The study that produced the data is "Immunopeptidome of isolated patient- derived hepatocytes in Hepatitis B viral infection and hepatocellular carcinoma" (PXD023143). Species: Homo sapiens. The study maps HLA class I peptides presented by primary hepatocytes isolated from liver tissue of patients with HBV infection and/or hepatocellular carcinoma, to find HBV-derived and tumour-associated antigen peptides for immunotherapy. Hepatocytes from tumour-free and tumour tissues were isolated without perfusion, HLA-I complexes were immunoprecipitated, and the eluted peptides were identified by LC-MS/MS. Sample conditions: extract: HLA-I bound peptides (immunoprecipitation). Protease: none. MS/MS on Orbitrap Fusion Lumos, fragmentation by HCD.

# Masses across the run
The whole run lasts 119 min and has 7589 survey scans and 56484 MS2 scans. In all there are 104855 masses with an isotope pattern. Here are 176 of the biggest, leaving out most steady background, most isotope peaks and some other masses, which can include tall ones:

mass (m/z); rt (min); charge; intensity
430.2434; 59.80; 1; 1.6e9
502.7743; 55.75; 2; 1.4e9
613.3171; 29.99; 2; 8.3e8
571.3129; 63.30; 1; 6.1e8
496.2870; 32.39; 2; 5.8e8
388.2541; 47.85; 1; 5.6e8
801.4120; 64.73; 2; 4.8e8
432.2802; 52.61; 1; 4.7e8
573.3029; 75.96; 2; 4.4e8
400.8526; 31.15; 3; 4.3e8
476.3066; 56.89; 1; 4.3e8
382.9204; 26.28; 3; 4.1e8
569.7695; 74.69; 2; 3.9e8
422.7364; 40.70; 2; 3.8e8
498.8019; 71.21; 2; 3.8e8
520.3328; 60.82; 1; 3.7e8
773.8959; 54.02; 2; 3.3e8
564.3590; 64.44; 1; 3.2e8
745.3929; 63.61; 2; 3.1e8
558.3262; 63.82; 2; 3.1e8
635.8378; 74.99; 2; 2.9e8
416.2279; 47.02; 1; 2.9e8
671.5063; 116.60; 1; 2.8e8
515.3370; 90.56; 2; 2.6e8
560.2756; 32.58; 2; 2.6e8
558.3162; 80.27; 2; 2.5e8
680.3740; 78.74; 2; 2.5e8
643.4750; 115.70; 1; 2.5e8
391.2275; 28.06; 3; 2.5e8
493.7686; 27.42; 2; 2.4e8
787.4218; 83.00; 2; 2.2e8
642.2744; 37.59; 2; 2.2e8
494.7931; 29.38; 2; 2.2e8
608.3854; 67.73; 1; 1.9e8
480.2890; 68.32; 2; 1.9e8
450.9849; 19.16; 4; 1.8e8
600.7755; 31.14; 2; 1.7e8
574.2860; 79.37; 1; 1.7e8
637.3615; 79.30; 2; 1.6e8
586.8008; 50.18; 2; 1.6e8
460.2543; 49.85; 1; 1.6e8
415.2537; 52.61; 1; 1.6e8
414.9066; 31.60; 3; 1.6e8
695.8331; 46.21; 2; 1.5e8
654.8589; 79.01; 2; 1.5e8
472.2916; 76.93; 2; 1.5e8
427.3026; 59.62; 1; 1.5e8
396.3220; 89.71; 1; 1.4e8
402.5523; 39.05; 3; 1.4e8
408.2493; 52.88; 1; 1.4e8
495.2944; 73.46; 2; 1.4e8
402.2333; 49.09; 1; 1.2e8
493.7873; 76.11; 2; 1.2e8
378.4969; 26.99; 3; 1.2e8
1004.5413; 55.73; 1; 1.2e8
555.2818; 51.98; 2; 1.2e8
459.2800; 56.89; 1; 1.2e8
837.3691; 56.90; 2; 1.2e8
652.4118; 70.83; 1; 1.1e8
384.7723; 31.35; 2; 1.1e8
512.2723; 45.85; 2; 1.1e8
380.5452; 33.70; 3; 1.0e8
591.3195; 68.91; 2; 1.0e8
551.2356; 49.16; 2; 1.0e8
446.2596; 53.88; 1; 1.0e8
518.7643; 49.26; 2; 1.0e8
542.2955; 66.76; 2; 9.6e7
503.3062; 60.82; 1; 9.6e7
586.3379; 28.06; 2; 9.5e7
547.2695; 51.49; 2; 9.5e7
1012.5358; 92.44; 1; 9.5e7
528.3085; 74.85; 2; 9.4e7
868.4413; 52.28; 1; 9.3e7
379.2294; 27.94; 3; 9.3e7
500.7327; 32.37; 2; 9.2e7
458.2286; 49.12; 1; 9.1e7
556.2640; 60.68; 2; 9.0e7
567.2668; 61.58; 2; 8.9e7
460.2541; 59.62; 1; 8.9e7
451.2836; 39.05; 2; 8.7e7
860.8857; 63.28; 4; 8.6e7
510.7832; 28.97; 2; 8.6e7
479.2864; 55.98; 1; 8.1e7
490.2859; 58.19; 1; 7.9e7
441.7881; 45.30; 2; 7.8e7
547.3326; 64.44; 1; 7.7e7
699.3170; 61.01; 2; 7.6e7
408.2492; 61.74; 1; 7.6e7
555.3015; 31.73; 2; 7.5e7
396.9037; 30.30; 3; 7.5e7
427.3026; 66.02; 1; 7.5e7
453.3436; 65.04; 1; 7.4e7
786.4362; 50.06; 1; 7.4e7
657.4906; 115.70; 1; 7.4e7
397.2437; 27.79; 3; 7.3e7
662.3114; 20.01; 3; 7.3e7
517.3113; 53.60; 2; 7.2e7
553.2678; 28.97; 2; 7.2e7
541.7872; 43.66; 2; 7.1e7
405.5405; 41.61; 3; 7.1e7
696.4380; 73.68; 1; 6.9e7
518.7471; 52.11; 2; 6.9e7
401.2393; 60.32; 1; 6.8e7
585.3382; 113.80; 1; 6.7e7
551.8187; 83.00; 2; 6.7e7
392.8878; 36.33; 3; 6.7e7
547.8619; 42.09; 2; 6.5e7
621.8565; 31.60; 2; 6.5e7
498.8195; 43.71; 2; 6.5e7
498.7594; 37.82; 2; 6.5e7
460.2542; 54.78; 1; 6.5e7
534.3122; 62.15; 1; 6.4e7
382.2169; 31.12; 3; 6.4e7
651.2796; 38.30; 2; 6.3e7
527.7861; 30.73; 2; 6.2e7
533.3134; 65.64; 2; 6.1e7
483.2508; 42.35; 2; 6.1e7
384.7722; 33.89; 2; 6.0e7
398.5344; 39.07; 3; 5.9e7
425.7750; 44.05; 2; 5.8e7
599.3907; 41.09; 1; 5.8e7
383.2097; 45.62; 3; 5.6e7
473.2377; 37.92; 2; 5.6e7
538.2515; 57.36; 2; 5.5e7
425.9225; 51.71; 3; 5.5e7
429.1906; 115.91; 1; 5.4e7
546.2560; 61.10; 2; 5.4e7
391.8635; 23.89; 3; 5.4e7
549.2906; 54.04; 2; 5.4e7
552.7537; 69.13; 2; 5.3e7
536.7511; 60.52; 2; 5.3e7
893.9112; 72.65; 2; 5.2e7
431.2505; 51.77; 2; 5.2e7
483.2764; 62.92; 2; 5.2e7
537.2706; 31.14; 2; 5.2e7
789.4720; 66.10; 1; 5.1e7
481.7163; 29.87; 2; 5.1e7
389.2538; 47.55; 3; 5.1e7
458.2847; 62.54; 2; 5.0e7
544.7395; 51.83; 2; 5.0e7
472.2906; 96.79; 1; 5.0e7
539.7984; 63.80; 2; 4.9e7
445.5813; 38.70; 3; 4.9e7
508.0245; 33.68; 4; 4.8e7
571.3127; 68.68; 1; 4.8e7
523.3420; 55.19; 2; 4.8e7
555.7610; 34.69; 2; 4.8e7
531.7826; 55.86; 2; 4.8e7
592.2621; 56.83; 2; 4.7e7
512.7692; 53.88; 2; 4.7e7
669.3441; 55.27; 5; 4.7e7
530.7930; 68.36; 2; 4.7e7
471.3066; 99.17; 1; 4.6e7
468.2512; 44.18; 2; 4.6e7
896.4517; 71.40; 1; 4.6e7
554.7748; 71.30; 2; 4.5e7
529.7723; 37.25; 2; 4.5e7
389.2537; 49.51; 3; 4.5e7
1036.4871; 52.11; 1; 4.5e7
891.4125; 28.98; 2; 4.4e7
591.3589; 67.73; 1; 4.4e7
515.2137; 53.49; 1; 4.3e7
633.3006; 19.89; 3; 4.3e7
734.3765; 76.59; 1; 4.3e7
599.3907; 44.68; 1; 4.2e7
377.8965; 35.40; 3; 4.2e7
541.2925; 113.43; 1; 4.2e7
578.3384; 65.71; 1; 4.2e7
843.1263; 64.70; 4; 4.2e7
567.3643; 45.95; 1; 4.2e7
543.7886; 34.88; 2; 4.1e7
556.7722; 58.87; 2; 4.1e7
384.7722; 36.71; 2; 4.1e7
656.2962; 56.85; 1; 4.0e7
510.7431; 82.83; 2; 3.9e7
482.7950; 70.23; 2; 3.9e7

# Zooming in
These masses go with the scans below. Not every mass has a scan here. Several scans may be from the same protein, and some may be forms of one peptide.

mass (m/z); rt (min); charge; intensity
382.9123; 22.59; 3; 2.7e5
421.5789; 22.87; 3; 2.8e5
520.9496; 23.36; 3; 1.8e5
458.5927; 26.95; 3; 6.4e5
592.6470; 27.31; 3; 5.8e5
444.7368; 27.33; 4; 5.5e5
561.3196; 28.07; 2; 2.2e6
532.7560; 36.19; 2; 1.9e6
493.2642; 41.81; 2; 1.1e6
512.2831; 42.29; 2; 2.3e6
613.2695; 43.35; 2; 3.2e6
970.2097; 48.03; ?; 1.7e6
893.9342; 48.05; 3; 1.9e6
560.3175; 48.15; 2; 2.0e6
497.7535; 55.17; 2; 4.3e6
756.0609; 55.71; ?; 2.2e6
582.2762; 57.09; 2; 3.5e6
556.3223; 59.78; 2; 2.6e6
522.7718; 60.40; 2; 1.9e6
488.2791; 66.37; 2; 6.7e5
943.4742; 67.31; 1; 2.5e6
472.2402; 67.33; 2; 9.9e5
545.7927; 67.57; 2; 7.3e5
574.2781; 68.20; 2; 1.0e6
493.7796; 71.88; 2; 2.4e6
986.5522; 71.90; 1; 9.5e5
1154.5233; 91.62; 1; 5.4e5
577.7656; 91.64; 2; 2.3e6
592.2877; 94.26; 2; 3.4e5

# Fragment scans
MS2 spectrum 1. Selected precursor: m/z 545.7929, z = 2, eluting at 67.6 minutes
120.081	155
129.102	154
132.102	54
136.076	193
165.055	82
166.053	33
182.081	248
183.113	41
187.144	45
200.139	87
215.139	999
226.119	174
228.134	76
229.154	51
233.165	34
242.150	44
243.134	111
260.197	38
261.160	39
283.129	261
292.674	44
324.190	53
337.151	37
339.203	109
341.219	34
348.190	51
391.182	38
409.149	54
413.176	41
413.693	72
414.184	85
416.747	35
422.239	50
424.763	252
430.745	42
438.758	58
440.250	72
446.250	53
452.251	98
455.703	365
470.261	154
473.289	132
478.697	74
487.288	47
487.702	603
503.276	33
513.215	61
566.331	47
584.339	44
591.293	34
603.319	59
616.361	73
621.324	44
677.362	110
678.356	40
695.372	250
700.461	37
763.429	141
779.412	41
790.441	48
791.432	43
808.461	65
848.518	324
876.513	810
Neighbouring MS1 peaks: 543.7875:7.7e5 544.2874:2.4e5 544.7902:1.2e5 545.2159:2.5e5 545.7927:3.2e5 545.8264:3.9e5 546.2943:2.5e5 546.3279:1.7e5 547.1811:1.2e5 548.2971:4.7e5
Ranked matches:
1) QVLEPQLTY, high, 99%
Source protein: NAD(P)H dehydrogenase [quinone] 1 (NQO1, P15559)
Assigned peaks:
mz,ion
182.081,y1
283.129,y2
621.324,y5
228.134,b2
341.219,b3
470.261,b4
695.372,b6
808.461,b7
603.319,y5-H2O
324.190,b3-NH3
452.251,b4-H2O
677.362,b6-H2O
790.441,b7-H2O
791.432,b7-NH3
200.139,a2
339.203,int PQL
440.250,int PQLT
136.076,imm(Y)

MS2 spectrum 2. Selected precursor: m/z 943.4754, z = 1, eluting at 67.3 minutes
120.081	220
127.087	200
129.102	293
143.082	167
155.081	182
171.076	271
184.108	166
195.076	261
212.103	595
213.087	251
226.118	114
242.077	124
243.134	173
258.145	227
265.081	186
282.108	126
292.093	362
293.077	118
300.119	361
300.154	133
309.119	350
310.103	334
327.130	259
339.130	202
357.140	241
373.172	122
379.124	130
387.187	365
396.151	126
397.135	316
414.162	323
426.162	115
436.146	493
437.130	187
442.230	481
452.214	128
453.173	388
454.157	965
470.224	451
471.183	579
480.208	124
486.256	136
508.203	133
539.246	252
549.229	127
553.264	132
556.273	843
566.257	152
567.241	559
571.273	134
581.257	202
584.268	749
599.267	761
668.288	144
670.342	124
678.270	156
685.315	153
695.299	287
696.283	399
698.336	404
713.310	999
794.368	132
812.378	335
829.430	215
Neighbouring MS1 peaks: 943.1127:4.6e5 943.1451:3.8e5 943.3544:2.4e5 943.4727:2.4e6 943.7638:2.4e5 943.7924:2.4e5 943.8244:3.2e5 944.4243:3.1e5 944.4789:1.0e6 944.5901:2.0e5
Ranked matches:
1) NPDSGLEVL, high, 99%
Source protein: ATP-dependent RNA helicase DHX33 (DHX33, Q9H6R0)
Assigned peaks:
mz,ion
829.430,y8
212.103,b2
327.130,b3
414.162,b4
471.183,b5
584.268,b6
713.310,b7
812.378,b8
396.151,b4-H2O
397.135,b4-NH3
453.173,b5-H2O
454.157,b5-NH3
566.257,b6-H2O
567.241,b6-NH3
695.299,b7-H2O
696.283,b7-NH3
794.368,b8-H2O
184.108,a2
556.273,a6
685.315,a7
213.087,int PD
243.134,int LE
258.145,int SGL
282.108,int PDS-H2O
300.119,int PDS
300.154,int GLE
357.140,int PDSG
373.172,int DSGL
387.187,int SGLE
470.224,int PDSGL
599.267,int PDSGLE

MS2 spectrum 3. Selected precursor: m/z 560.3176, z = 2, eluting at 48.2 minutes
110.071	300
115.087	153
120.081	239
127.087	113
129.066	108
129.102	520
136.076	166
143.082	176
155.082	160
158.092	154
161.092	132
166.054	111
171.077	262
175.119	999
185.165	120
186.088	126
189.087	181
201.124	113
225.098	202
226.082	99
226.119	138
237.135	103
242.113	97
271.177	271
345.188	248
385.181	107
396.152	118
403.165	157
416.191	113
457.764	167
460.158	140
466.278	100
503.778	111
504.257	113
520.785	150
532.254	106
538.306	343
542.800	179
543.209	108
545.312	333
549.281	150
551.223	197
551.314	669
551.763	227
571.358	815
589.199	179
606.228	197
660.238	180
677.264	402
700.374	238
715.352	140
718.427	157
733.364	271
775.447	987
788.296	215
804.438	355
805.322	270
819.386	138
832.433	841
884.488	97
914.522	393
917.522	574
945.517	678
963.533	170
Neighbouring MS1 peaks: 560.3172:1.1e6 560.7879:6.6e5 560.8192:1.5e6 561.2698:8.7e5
Ranked matches:
1) STRGFPSVLR, high, 99%
Source protein: Immunoglobulin heavy constant mu (IGHM, P01871) (or a close relative)
Assigned peaks:
mz,ion
175.119,y1
571.358,y5
718.427,y6
775.447,y7
466.278,y8++
189.087,b2
345.188,b3
549.281,b5
733.364,b7
832.433,b8
945.517,b9
158.092,y1-NH3
271.177,y2-NH3
914.522,y8-NH3
457.764,y8-NH3++
171.077,b2-H2O
385.181,b4-NH3
532.254,b5-NH3
715.352,b7-H2O
161.092,a2
804.438,a8
917.522,a9
551.314,prec-H2O++
120.081,imm(F)

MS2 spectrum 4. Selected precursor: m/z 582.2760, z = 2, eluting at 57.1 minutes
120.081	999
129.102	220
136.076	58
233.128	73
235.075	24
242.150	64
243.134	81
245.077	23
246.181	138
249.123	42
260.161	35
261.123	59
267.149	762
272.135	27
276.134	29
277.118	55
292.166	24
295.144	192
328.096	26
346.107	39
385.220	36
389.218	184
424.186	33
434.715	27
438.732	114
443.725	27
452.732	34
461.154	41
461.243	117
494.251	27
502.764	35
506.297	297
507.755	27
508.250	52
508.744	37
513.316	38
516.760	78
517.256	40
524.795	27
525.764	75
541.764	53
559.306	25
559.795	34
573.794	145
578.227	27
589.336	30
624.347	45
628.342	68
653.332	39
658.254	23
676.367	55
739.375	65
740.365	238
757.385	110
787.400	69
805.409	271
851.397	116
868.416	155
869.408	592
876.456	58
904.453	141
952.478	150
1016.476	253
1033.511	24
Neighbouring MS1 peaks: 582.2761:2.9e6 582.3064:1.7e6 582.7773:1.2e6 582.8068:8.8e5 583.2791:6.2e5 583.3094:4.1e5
Ranked matches:
1) FFESM[Oxidation]PYKV, high, 99%
Source protein: Serine hydroxymethyltransferase, cytosolic (SHMT1, P34896)
Assigned peaks:
mz,ion
246.181,y2
506.297,y4
653.332,y5
740.365,y6
869.408,y7
1016.476,y8
508.744,y8++
295.144,b2
424.186,b3
658.254,b5
589.336,y5-CH4SO
676.367,y6-CH4SO
805.409,y7-CH4SO
851.397,y7-H2O
952.478,y8-CH4SO
267.149,a2
233.128,int PY-CO
235.075,int SM[Oxidation]
249.123,int FE-CO
261.123,int PY
277.118,int FE
292.166,int YK
389.218,int PYK
120.081,imm(F)
136.076,imm(Y)
Probable second peptide in the scan: DRIKDEFQL (2+, m/z 582.31): y2 260.161, b2 272.135, b3 385.220, b4 513.316, b5 628.342, b6 757.385, b7 904.453

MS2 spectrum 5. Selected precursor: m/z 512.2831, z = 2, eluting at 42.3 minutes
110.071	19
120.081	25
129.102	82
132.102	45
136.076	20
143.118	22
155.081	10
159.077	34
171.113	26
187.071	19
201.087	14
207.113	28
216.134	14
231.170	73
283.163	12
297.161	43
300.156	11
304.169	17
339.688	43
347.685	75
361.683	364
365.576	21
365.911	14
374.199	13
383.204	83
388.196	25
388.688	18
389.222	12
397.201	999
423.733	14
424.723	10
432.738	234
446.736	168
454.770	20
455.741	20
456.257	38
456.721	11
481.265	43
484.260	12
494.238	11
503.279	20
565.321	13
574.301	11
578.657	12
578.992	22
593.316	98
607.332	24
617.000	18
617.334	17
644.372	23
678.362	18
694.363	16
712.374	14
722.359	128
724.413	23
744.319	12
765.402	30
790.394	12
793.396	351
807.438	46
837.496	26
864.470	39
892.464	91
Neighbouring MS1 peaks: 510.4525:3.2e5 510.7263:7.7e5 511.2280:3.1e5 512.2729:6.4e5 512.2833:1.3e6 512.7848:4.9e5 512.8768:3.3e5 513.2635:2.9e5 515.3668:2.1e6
Ranked matches:
1) DALRHEAVL, high, 99%
Source protein: Multimerin-2 (MMRN2, Q9H8L6)
Assigned peaks:
mz,ion
132.102,y1
231.170,y2
724.413,y6
837.496,y7
454.770,y8++
187.071,b2
300.156,b3
456.257,b4
593.316,b5
297.161,b5++
722.359,b6
361.683,b6++
793.396,b7
397.201,b7++
892.464,b8
446.736,b8++
388.196,b7-H2O++
388.688,b7-NH3++
159.077,a2
565.321,a5
694.363,a6
765.402,a7
864.470,a8
503.279,prec-H2O++
143.118,int AV-CO
171.113,int AV
201.087,int EA
110.071,imm(H)

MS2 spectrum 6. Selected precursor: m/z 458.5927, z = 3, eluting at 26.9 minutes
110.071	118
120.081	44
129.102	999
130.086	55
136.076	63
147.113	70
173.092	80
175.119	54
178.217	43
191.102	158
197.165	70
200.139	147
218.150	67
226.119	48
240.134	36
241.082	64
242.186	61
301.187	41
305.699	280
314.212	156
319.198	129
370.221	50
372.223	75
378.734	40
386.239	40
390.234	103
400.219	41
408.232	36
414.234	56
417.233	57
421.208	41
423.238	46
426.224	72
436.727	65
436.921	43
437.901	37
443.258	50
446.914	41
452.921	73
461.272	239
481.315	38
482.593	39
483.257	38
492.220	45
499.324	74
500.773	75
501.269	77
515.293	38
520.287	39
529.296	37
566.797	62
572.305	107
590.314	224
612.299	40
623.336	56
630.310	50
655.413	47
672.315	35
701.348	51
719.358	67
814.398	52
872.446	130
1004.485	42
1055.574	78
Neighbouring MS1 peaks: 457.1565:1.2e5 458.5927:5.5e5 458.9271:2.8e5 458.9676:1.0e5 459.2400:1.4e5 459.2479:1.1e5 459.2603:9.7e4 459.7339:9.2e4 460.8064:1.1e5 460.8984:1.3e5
Ranked matches:
1) KIKEGVEEAAKTA, high, 99%
Source protein: Mitochondrial import inner membrane translocase subunit TIM44 (TIMM44, O43615)
Assigned peaks:
mz,ion
191.102,y2
319.198,y3
390.234,y4
461.272,y5
590.314,y6
719.358,y7
1004.485,y10
566.797,y11++
623.336,y12++
242.186,b2
499.324,b4
655.413,b6
1055.574,b10
173.092,y2-H2O
301.187,y3-H2O
372.223,y4-H2O
443.258,y5-H2O
572.305,y6-H2O
701.348,y7-H2O
481.315,b4-H2O
452.921,prec-NH3+++
400.219,int EAAK
414.234,int KEGV

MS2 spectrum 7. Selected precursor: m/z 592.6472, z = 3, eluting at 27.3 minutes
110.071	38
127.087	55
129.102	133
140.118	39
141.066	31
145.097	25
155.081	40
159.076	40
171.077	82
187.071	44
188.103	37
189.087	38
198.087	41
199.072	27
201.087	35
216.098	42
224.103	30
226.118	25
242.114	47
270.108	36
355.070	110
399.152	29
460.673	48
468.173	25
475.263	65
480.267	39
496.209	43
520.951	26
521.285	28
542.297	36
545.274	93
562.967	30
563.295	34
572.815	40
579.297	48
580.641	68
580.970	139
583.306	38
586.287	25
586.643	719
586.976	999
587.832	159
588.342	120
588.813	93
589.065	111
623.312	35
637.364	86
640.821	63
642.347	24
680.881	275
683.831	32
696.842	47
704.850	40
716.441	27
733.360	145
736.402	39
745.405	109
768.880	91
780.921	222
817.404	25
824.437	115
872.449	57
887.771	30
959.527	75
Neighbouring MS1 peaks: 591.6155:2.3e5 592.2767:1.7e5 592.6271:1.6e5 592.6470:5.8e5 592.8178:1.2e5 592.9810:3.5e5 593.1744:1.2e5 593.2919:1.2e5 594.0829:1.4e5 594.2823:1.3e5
Ranked matches:
1) QSAESVSKGGEKLGRTAA, high, 99%
Source protein: Mitochondrial import inner membrane translocase subunit TIM44 (TIMM44, O43615)
Assigned peaks:
mz,ion
475.263,y5
588.342,y6
716.441,y7
959.527,y10
480.267,y10++
587.832,y12++
637.364,y13++
680.881,y14++
745.405,y15++
780.921,y16++
520.951,y16+++
824.437,y17++
216.098,b2
817.404,b8
736.402,y15-H2O++
198.087,b2-H2O
199.072,b2-NH3
270.108,b3-NH3
399.152,b4-NH3
586.287,b12-NH3++
188.103,a2
586.643,prec-H2O+++
586.976,prec-NH3+++
141.066,int SA-H2O
159.076,int SA
187.071,int GE
201.087,int AE
521.285,y16+++ M+1

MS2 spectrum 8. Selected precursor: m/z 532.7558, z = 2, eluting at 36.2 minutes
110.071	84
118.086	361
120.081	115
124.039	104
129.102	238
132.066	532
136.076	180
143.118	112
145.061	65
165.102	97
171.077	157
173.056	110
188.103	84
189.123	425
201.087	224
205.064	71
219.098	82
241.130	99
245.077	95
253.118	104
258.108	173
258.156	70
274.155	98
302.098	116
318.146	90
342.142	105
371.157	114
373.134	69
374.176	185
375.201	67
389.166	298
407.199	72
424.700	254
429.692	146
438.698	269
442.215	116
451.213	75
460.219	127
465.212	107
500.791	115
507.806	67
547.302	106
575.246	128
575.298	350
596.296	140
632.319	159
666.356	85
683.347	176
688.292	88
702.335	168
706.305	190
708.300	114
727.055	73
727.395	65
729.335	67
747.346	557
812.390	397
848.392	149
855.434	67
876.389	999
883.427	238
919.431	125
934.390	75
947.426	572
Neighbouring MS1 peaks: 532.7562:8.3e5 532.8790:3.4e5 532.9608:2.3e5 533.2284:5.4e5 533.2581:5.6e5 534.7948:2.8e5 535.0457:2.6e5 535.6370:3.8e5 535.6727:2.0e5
Ranked matches:
1) TRM[Oxidation]GIGDEAV, fairly high, 95%
Source protein: Melanoma-associated antigen D1 (MAGED1, Q9Y5V3)
Assigned peaks:
mz,ion
118.086,y1
189.123,y2
258.156,b2
575.298,b5
632.319,b6
747.346,b7
374.176,b7++
876.389,b8
438.698,b8++
947.426,b9
241.130,b2-NH3
683.347,b7-CH4SO
729.335,b7-H2O
812.390,b8-CH4SO
429.692,b8-H2O++
883.427,b9-CH4SO
465.212,b9-H2O++
547.302,a5
848.392,a8
919.431,a9
302.098,int GDE
318.146,int M[Oxidation]GI
373.134,int GDEA

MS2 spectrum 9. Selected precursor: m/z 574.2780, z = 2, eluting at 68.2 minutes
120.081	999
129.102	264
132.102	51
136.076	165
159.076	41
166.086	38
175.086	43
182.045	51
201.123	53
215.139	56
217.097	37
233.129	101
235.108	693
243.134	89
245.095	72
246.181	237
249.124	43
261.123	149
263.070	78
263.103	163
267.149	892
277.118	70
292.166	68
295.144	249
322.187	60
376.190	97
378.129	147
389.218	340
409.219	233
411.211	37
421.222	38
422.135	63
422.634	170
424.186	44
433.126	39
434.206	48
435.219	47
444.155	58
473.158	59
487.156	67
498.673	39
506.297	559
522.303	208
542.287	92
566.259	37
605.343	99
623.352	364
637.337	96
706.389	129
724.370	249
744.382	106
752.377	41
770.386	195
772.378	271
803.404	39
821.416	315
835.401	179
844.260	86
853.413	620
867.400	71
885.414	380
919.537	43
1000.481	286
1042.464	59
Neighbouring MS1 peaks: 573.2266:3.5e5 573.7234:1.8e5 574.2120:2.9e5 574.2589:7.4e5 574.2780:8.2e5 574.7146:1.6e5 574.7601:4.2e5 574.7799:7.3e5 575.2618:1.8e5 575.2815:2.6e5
Relative to scan 4, this peptide measures about 16.00 Da lighter. Shared peaks include that scan's b2, b3, y2 and y4. Shifted by that mass: that scan's y5 to 637.337, y6 to 724.370, y7 to 853.413, y8 to 1000.481.
Ranked matches:
1) FFESMPYKV, high, 99%
Source protein: Serine hydroxymethyltransferase, cytosolic (SHMT1, P34896)
Assigned peaks:
mz,ion
246.181,y2
506.297,y4
637.337,y5
724.370,y6
853.413,y7
1000.481,y8
295.144,b2
424.186,b3
835.401,y7-H2O
267.149,a2
233.129,int PY-CO
249.124,int FE-CO
261.123,int PY
277.118,int FE
292.166,int YK
389.218,int PYK
120.081,imm(F)
136.076,imm(Y)
Probable second peptide in the scan: DFDM[Oxidation]TLSRF (2+, m/z 574.26): y1 166.086, b2 263.103, y2 322.187, b3 378.129, y3 409.219, y4 522.303, y5 623.352, y6 770.386, y7 885.414

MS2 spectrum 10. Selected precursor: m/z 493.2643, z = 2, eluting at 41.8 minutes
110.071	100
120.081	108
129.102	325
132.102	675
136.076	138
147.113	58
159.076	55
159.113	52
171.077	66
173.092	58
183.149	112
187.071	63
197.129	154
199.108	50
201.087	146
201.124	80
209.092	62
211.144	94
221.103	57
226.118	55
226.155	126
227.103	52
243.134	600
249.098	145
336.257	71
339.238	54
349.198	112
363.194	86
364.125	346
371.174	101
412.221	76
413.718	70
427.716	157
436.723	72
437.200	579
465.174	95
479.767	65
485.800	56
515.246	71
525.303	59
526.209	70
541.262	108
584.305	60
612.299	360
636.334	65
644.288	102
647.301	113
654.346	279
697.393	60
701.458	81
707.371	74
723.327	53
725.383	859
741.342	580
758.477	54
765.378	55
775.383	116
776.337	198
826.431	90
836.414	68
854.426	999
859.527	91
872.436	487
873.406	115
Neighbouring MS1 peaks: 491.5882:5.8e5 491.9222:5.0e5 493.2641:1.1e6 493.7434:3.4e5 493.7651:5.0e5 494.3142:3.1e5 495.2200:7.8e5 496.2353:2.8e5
Ranked matches:
1) LPKGEEAEL, high, 99%
Source protein: FERM domain-containing protein 4A (FRMD4A, Q9P2Q2)
Assigned peaks:
mz,ion
132.102,y1
775.383,y7
872.436,y8
436.723,y8++
211.144,b2
339.238,b3
525.303,b5
654.346,b6
725.383,b7
363.194,b7++
854.426,b8
427.716,b8++
243.134,y2-H2O
636.334,b6-H2O
707.371,b7-H2O
836.414,b8-H2O
183.149,a2
826.431,a8
159.076,int GE-CO
173.092,int EA-CO
187.071,int GE
201.087,int EA
226.155,int PK
412.221,int PKGE
541.262,int PKGEE
612.299,int PKGEEA

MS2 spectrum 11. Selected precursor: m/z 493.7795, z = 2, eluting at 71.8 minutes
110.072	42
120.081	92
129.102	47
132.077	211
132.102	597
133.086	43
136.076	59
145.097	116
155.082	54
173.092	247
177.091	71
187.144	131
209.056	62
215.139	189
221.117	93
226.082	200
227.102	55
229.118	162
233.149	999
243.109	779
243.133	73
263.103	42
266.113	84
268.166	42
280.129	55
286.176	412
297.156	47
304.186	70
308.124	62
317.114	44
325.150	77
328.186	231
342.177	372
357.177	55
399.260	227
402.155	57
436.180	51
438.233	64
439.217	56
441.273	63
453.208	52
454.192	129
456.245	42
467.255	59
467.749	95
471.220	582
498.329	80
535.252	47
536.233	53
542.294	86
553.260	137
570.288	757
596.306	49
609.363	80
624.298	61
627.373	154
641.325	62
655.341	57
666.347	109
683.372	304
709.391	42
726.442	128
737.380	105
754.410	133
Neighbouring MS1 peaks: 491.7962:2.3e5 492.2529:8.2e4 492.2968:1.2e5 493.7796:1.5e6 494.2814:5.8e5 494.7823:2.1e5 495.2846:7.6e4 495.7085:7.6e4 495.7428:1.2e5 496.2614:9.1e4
Ranked matches:
1) NQVEVIATL, high, 99%
Source protein: Platelet basic protein (PPBP, P02775)
Assigned peaks:
mz,ion
132.102,y1
233.149,y2
304.186,y3
243.109,b2
342.177,b3
471.220,b4
570.288,b5
683.372,b6
754.410,b7
215.139,y2-H2O
286.176,y3-H2O
399.260,y4-H2O
498.329,y5-H2O
627.373,y6-H2O
726.442,y7-H2O
226.082,b2-NH3
325.150,b3-NH3
453.208,b4-H2O
454.192,b4-NH3
553.260,b5-NH3
666.347,b6-NH3
737.380,b7-NH3
542.294,a5
145.097,int AT-CO
155.082,int AT-H2O
173.092,int AT
229.118,int VE
328.186,int VEV
357.177,int QVE
441.273,int VEVI
456.245,int QVEV

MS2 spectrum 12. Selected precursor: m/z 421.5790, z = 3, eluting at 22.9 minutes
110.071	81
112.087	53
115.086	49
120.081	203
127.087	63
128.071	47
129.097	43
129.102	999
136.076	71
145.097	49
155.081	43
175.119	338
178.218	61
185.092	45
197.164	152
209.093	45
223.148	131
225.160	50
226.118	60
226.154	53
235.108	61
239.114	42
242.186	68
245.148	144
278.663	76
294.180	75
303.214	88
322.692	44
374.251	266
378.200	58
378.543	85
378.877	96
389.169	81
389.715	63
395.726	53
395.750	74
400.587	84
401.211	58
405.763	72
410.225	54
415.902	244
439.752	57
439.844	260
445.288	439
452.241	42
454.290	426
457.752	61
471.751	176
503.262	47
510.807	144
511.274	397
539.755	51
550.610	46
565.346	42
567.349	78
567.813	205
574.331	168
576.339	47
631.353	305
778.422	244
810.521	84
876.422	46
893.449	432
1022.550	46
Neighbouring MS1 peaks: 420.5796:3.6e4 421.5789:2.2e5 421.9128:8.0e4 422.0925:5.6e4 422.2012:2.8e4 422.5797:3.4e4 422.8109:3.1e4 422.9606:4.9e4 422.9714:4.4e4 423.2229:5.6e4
Ranked matches:
1) KIKDFGEAAKR, high, 99%
Source protein: Serine/threonine-protein phosphatase 1 regulatory subunit 10 (PPP1R10, Q96QC0)
Assigned peaks:
mz,ion
175.119,y1
303.214,y2
374.251,y3
445.288,y4
223.148,y4++
574.331,y5
631.353,y6
778.422,y7
389.715,y7++
893.449,y8
511.274,y9++
567.813,y10++
378.877,y10+++
242.186,b2
278.663,y5-H2O++
876.422,y8-NH3
225.160,b2-NH3
401.211,b7-NH3++
471.751,b9-H2O++
415.902,prec-NH3+++
112.087,imm(R-NH3)
120.081,imm(F)

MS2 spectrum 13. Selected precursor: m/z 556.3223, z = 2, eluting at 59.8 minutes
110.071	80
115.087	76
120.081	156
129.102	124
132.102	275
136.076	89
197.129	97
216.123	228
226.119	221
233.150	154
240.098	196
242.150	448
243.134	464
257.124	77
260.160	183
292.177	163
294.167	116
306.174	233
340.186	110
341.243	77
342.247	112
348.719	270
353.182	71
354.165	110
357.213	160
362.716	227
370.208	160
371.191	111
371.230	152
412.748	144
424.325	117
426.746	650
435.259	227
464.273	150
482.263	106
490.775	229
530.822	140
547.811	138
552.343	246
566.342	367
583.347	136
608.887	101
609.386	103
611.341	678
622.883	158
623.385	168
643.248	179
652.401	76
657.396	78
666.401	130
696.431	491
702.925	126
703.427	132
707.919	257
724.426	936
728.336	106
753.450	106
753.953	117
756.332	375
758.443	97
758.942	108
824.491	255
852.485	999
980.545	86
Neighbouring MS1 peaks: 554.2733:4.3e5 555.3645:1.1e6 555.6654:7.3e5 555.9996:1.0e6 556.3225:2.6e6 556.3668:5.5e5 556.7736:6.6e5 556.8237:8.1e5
Ranked matches:
1) HRGLFIQQL, high, 99%
Source protein: Death-associated protein kinase 1 (DAPK1, P53355)
Assigned peaks:
mz,ion
132.102,y1
260.160,y2
294.167,b2
464.273,b4
611.341,b5
306.174,b5++
724.426,b6
362.716,b6++
852.485,b7
426.746,b7++
980.545,b8
490.775,b8++
242.150,y2-H2O
243.134,y2-NH3
370.208,y3-H2O
371.191,y3-NH3
482.263,b8-NH3++
583.347,a5
696.431,a6
824.491,a7
547.811,prec-NH3++
257.124,int QQ
110.071,imm(H)
120.081,imm(F)

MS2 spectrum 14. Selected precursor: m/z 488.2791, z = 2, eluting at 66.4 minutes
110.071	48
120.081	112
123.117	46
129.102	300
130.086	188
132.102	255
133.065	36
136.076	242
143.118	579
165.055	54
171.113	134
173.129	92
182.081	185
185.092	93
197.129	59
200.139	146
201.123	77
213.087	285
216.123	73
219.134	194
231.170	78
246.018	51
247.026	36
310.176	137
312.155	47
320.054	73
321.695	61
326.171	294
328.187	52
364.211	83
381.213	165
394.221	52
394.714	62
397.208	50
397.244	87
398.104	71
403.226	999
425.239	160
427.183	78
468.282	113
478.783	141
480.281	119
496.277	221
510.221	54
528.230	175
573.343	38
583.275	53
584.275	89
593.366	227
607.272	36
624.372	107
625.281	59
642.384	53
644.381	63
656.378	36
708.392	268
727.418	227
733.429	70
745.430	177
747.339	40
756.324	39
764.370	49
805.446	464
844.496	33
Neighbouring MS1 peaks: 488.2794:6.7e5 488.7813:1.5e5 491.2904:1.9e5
Ranked matches:
1) GLPDLVAKY, high, 99%
Source protein: Death-associated protein kinase 1 (DAPK1, P53355)
Assigned peaks:
mz,ion
182.081,y1
310.176,y2
381.213,y3
480.281,y4
593.366,y5
708.392,y6
805.446,y7
403.226,y7++
171.113,b2
496.277,b5
394.221,y7-H2O++
394.714,y7-NH3++
143.118,a2
468.282,a5
185.092,int PD-CO
200.139,int AK
213.087,int PD
326.171,int LPD
328.187,int DLV
425.239,int PDLV
624.372,int PDLVAK
136.076,imm(Y)

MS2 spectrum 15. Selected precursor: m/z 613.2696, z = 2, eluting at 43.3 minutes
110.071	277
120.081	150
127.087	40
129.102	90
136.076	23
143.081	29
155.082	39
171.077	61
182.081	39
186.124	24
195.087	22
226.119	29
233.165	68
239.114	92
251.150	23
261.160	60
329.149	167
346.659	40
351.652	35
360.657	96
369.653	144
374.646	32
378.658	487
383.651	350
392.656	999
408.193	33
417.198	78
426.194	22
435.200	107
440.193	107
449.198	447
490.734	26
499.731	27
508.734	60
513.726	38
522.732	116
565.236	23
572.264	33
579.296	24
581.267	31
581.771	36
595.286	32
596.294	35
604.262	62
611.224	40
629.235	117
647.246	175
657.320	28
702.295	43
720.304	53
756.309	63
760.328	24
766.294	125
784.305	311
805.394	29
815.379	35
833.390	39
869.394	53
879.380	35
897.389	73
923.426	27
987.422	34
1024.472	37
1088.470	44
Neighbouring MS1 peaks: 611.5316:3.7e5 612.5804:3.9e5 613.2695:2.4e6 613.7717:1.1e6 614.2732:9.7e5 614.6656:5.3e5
Ranked matches:
1) HTM[Oxidation]SSSHLFY, high, 99%
Source protein: Insulin-like growth factor 1 (IGF1, P05019)
Assigned peaks:
mz,ion
182.081,y1
329.149,y2
579.296,y4
987.422,y8
1088.470,y9
239.114,b2
647.246,b6
784.305,b7
392.656,b7++
897.389,b8
449.198,b8++
522.732,b9++
923.426,y8-CH4SO
1024.472,y9-CH4SO
629.235,b6-H2O
720.304,b7-CH4SO
766.294,b7-H2O
383.651,b7-H2O++
833.390,b8-CH4SO
879.380,b8-H2O
440.193,b8-H2O++
513.726,b9-H2O++
756.309,a7
869.394,a8
581.267,prec-CH4SO++
604.262,prec-H2O++
233.165,int LF-CO
251.150,int HL
261.160,int LF
110.071,imm(H)
120.081,imm(F)
136.076,imm(Y)
581.771,prec-CH4SO++ M+1

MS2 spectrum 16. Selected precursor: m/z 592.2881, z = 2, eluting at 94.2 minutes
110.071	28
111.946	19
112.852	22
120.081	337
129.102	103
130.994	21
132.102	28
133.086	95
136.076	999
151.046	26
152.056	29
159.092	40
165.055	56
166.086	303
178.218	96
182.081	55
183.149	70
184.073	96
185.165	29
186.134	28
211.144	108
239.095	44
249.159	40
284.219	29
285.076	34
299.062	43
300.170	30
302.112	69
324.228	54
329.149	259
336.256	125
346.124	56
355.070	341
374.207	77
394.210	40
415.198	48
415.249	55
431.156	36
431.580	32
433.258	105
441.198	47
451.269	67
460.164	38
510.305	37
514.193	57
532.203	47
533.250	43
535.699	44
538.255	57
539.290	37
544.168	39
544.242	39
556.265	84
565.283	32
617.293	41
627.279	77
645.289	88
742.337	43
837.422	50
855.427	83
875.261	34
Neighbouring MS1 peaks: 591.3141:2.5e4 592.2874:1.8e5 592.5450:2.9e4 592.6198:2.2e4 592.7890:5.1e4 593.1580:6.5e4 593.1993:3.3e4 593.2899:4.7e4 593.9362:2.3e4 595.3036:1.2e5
Ranked matches:
1) IWDETPLYF, high, 99%
Source protein: NAD(P)H dehydrogenase [quinone] 1 (NQO1, P15559)
Assigned peaks:
mz,ion
166.086,y1
329.149,y2
539.290,y4
300.170,b2
415.198,b3
544.242,b4
645.289,b5
742.337,b6
855.427,b7
627.279,b5-H2O
837.422,b7-H2O
617.293,a5
183.149,int PL-CO
211.144,int PL
302.112,int WD
346.124,int DET
374.207,int PLY
431.156,int WDE
532.203,int WDET
120.081,imm(F)
136.076,imm(Y)
159.092,imm(W)

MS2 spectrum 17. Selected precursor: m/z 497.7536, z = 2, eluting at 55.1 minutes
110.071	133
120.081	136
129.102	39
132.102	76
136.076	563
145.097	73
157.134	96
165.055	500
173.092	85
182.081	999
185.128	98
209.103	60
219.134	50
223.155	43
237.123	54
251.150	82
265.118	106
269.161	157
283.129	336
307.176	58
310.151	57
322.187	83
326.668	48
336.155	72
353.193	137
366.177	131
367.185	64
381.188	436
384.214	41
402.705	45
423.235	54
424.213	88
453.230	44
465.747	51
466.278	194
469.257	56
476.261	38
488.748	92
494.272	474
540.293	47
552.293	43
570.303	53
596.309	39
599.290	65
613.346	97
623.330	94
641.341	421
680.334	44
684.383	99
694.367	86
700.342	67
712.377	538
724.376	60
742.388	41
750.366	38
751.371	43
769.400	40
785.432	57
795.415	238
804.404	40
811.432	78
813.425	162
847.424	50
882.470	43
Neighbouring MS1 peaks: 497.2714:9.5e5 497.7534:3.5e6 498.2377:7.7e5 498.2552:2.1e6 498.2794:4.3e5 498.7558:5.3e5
Ranked matches:
1) ATAHIFATY, high, 99%
Source protein: Aquaporin-9 (AQP9, O43315)
Assigned peaks:
mz,ion
182.081,y1
283.129,y2
751.371,y6
173.092,b2
381.188,b4
494.272,b5
641.341,b6
712.377,b7
813.425,b8
265.118,y2-H2O
336.155,y3-H2O
596.309,y5-H2O
367.185,y6-H2O++
804.404,y7-H2O
402.705,y7-H2O++
453.230,y8-H2O++
476.261,b5-H2O
623.330,b6-H2O
694.367,b7-H2O
795.415,b8-H2O
145.097,a2
353.193,a4
466.278,a5
613.346,a6
684.383,a7
785.432,a8
488.748,prec-H2O++
209.103,int AH
223.155,int HI-CO
251.150,int HI
310.151,int TAH
322.187,int AHI
423.235,int TAHI
469.257,int AHIF
110.071,imm(H)
120.081,imm(F)
136.076,imm(Y)

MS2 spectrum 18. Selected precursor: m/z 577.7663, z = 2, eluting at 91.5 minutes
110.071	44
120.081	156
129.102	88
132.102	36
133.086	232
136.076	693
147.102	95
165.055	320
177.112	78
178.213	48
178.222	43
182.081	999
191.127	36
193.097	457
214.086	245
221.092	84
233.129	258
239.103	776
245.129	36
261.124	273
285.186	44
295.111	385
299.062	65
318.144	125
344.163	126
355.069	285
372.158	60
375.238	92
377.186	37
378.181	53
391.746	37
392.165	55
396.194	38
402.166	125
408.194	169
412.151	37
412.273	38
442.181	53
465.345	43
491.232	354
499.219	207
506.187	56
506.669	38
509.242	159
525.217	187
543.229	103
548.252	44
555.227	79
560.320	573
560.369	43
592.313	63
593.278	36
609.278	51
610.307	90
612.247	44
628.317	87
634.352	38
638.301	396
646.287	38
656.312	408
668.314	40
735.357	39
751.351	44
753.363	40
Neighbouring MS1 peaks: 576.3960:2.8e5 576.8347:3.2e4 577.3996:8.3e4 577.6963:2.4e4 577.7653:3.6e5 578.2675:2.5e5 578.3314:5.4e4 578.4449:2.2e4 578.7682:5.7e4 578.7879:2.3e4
Ranked matches:
1) FM[Oxidation]ITFPYGY, high, 99%
Source protein: Lysine-specific demethylase 4B (KDM4B, O94953) (or a close relative)
Assigned peaks:
mz,ion
182.081,y1
239.103,y2
402.166,y3
499.219,y4
646.287,y5
295.111,b2
408.194,b3
509.242,b4
656.312,b5
753.363,b6
221.092,y2-H2O
491.232,b4-H2O
592.313,b5-CH4SO
638.301,b5-H2O
735.357,b6-H2O
628.317,a5
233.129,int PY-CO
245.129,int FP
261.124,int PY
318.144,int PYG
120.081,imm(F)
136.076,imm(Y)

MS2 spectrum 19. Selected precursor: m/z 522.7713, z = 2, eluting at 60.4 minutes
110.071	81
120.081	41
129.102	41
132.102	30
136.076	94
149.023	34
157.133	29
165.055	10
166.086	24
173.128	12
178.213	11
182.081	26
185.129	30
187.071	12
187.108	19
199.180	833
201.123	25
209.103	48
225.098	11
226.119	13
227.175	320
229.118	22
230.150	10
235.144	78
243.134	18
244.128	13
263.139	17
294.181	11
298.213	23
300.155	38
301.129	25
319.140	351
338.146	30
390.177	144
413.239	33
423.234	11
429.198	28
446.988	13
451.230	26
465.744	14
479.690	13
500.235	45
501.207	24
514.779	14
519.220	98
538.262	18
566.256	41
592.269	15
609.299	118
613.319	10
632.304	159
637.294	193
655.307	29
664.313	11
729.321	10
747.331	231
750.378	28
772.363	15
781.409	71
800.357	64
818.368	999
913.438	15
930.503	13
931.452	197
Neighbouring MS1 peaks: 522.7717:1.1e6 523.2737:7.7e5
Ranked matches:
1) LLADIEAHY, high, 99%
Source protein: WASH complex subunit 5 (WASHC5, Q12768)
Assigned peaks:
mz,ion
182.081,y1
319.140,y2
390.177,y3
519.220,y4
632.304,y5
747.331,y6
818.368,y7
931.452,y8
227.175,b2
298.213,b3
413.239,b4
301.129,y2-H2O
501.207,y4-H2O
729.321,y6-H2O
800.357,y7-H2O
913.438,y8-H2O
199.180,a2
157.133,int LA-CO
185.129,int LA
187.071,int AD
201.123,int DI-CO
209.103,int AH
229.118,int DI
243.134,int IE
300.155,int LAD
338.146,int EAH
429.198,int ADIE
451.230,int IEAH
110.071,imm(H)
136.076,imm(Y)

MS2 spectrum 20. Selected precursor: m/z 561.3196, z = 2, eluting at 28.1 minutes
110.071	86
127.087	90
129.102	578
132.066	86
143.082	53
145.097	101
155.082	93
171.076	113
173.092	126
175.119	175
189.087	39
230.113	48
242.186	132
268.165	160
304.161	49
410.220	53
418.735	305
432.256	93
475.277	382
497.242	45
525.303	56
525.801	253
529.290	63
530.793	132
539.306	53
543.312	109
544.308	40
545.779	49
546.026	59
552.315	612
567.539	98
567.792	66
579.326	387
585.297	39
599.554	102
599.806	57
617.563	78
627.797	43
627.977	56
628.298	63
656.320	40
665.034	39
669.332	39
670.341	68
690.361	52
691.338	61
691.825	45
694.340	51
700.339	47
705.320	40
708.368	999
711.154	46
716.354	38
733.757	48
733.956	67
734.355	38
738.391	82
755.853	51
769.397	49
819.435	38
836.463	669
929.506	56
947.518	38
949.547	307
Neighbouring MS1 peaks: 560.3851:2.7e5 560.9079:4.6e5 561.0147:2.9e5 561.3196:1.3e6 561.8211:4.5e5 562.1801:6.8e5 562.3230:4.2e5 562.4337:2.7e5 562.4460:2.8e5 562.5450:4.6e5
Ranked matches:
1) ATLKEFKER, high, 99%
Source protein: Serine hydroxymethyltransferase, cytosolic (SHMT1, P34896)
Assigned peaks:
mz,ion
175.119,y1
304.161,y2
432.256,y3
579.326,y4
708.368,y5
836.463,y6
418.735,y6++
949.547,y7
475.277,y7++
525.801,y8++
173.092,b2
543.312,b5
947.518,b8
690.361,y5-H2O
691.338,y5-NH3
819.435,y6-NH3
410.220,y6-NH3++
155.082,b2-H2O
268.165,b3-H2O
525.303,b5-H2O
929.506,b8-H2O
145.097,a2
552.315,prec-H2O++
242.186,int LK

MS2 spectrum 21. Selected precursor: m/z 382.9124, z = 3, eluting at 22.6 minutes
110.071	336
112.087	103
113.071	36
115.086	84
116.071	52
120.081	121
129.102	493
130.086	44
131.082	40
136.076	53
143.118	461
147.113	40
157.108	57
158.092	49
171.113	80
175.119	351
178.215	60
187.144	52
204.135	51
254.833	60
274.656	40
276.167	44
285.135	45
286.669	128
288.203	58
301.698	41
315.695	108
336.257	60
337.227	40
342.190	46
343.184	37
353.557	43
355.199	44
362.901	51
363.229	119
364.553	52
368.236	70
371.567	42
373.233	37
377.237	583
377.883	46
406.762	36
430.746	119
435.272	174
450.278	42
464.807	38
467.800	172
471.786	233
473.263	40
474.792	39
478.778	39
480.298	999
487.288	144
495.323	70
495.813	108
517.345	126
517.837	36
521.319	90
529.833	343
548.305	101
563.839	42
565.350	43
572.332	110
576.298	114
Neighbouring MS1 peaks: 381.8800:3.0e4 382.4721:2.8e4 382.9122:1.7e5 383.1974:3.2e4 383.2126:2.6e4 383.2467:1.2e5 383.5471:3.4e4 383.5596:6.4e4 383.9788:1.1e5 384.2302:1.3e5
Ranked matches:
1) AVFRRIKTR, high, 98%
Source protein: Arginine-glutamic acid dipeptide repeats protein (RERE, Q9P2R6)
Assigned peaks:
mz,ion
175.119,y1
276.167,y2
517.345,y4
337.227,y5++
171.113,b2
315.695,b5++
157.108,y1-H2O
158.092,y1-NH3
406.762,y6-NH3++
480.298,y7-NH3++
529.833,y8-NH3++
363.229,b6-H2O++
143.118,a2
377.237,prec-NH3+++
112.087,imm(R-NH3)
120.081,imm(F)

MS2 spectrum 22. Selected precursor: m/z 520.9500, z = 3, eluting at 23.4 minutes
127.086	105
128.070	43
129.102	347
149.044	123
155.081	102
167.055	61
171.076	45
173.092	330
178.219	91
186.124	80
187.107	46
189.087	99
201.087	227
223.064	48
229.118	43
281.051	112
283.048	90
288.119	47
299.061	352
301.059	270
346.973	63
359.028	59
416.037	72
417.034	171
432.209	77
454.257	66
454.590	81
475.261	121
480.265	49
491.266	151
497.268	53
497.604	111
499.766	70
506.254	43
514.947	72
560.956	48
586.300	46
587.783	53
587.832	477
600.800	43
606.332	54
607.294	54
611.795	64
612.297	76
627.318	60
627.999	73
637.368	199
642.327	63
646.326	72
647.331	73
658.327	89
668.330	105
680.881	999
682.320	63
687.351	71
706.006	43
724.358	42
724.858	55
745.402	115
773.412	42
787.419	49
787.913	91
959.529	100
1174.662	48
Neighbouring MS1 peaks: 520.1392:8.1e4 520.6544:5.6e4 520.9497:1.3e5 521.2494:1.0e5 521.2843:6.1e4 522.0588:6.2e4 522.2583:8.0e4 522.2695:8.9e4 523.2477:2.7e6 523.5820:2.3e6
Relative to scan 7, this peptide measures about 215.09 Da lighter. Recurring here: scan 7's y5, y10, y10++, y12++, y13++, y14++ and y15++.
Ranked matches:
1) AESVSKGGEKLGRTAA, fairly high, 90%
Source protein: Mitochondrial import inner membrane translocase subunit TIM44 (TIMM44, O43615)
Assigned peaks:
mz,ion
475.261,y5
959.529,y10
480.265,y10++
1174.662,y12
587.832,y12++
637.368,y13++
680.881,y14++
454.257,y14+++
745.402,y15++
497.268,y15+++
201.087,b2
288.119,b3
173.092,a2
514.947,prec-H2O+++
454.590,y14+++ M+1

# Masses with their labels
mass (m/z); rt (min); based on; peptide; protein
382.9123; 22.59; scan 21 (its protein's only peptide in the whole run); AVFRRIKTR; RERE (rests on one peptide)
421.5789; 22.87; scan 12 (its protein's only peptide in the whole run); KIKDFGEAAKR; PPP1R10 (rests on one peptide)
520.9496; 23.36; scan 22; AESVSKGGEKLGRTAA; TIMM44
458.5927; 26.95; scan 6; KIKEGVEEAAKTA; TIMM44
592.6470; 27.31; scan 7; QSAESVSKGGEKLGRTAA; TIMM44
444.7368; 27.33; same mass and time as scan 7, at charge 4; QSAESVSKGGEKLGRTAA; TIMM44
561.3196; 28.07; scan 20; ATLKEFKER; SHMT1
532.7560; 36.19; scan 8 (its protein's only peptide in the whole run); TRM[Oxidation]GIGDEAV; MAGED1 (rests on one peptide)
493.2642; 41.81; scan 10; LPKGEEAEL; FRMD4A
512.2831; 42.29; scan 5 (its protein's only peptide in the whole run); DALRHEAVL; MMRN2 (rests on one peptide)
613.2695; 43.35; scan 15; HTM[Oxidation]SSSHLFY; IGF1
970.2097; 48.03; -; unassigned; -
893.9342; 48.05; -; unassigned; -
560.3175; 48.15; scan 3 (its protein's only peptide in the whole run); STRGFPSVLR; IGHM (or a close relative) (rests on one peptide)
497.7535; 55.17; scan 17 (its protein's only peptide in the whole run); ATAHIFATY; AQP9 (rests on one peptide)
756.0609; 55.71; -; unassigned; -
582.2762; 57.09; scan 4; FFESM[Oxidation]PYKV; SHMT1
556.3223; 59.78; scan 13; HRGLFIQQL; DAPK1
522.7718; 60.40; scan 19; LLADIEAHY; WASHC5
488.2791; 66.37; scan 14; GLPDLVAKY; DAPK1
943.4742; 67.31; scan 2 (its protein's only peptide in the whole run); NPDSGLEVL; DHX33 (rests on one peptide)
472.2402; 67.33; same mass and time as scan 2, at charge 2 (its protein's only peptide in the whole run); NPDSGLEVL; DHX33 (rests on one peptide)
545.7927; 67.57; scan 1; QVLEPQLTY; NQO1
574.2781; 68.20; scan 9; FFESMPYKV; SHMT1
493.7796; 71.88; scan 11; NQVEVIATL; PPBP
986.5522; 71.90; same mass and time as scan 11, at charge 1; NQVEVIATL; PPBP
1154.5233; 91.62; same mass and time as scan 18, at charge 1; FM[Oxidation]ITFPYGY; KDM4B (or a close relative)
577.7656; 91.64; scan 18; FM[Oxidation]ITFPYGY; KDM4B (or a close relative)
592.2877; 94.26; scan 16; IWDETPLYF; NQO1

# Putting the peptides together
- Scans 1 and 16: 2 peptides of NAD(P)H dehydrogenase [quinone] 1 (NQO1, P15559). These scans cover residues 183-191 and 215-223 of its 274 residues.
- Scans 4, 9 and 20: 2 peptides of Serine hydroxymethyltransferase, cytosolic (SHMT1, P34896). These scans cover residues 166-174 and 443-451 of its 483 residues.
- Scans 6, 7 and 22: 3 peptides of Mitochondrial import inner membrane translocase subunit TIM44 (TIMM44, O43615). These scans cover residues 144-156 and 158-175 of its 452 residues.
- Scans 13 and 14: 2 peptides of Death-associated protein kinase 1 (DAPK1, P53355). These scans cover residues 670-678 and 1335-1343 of its 1430 residues.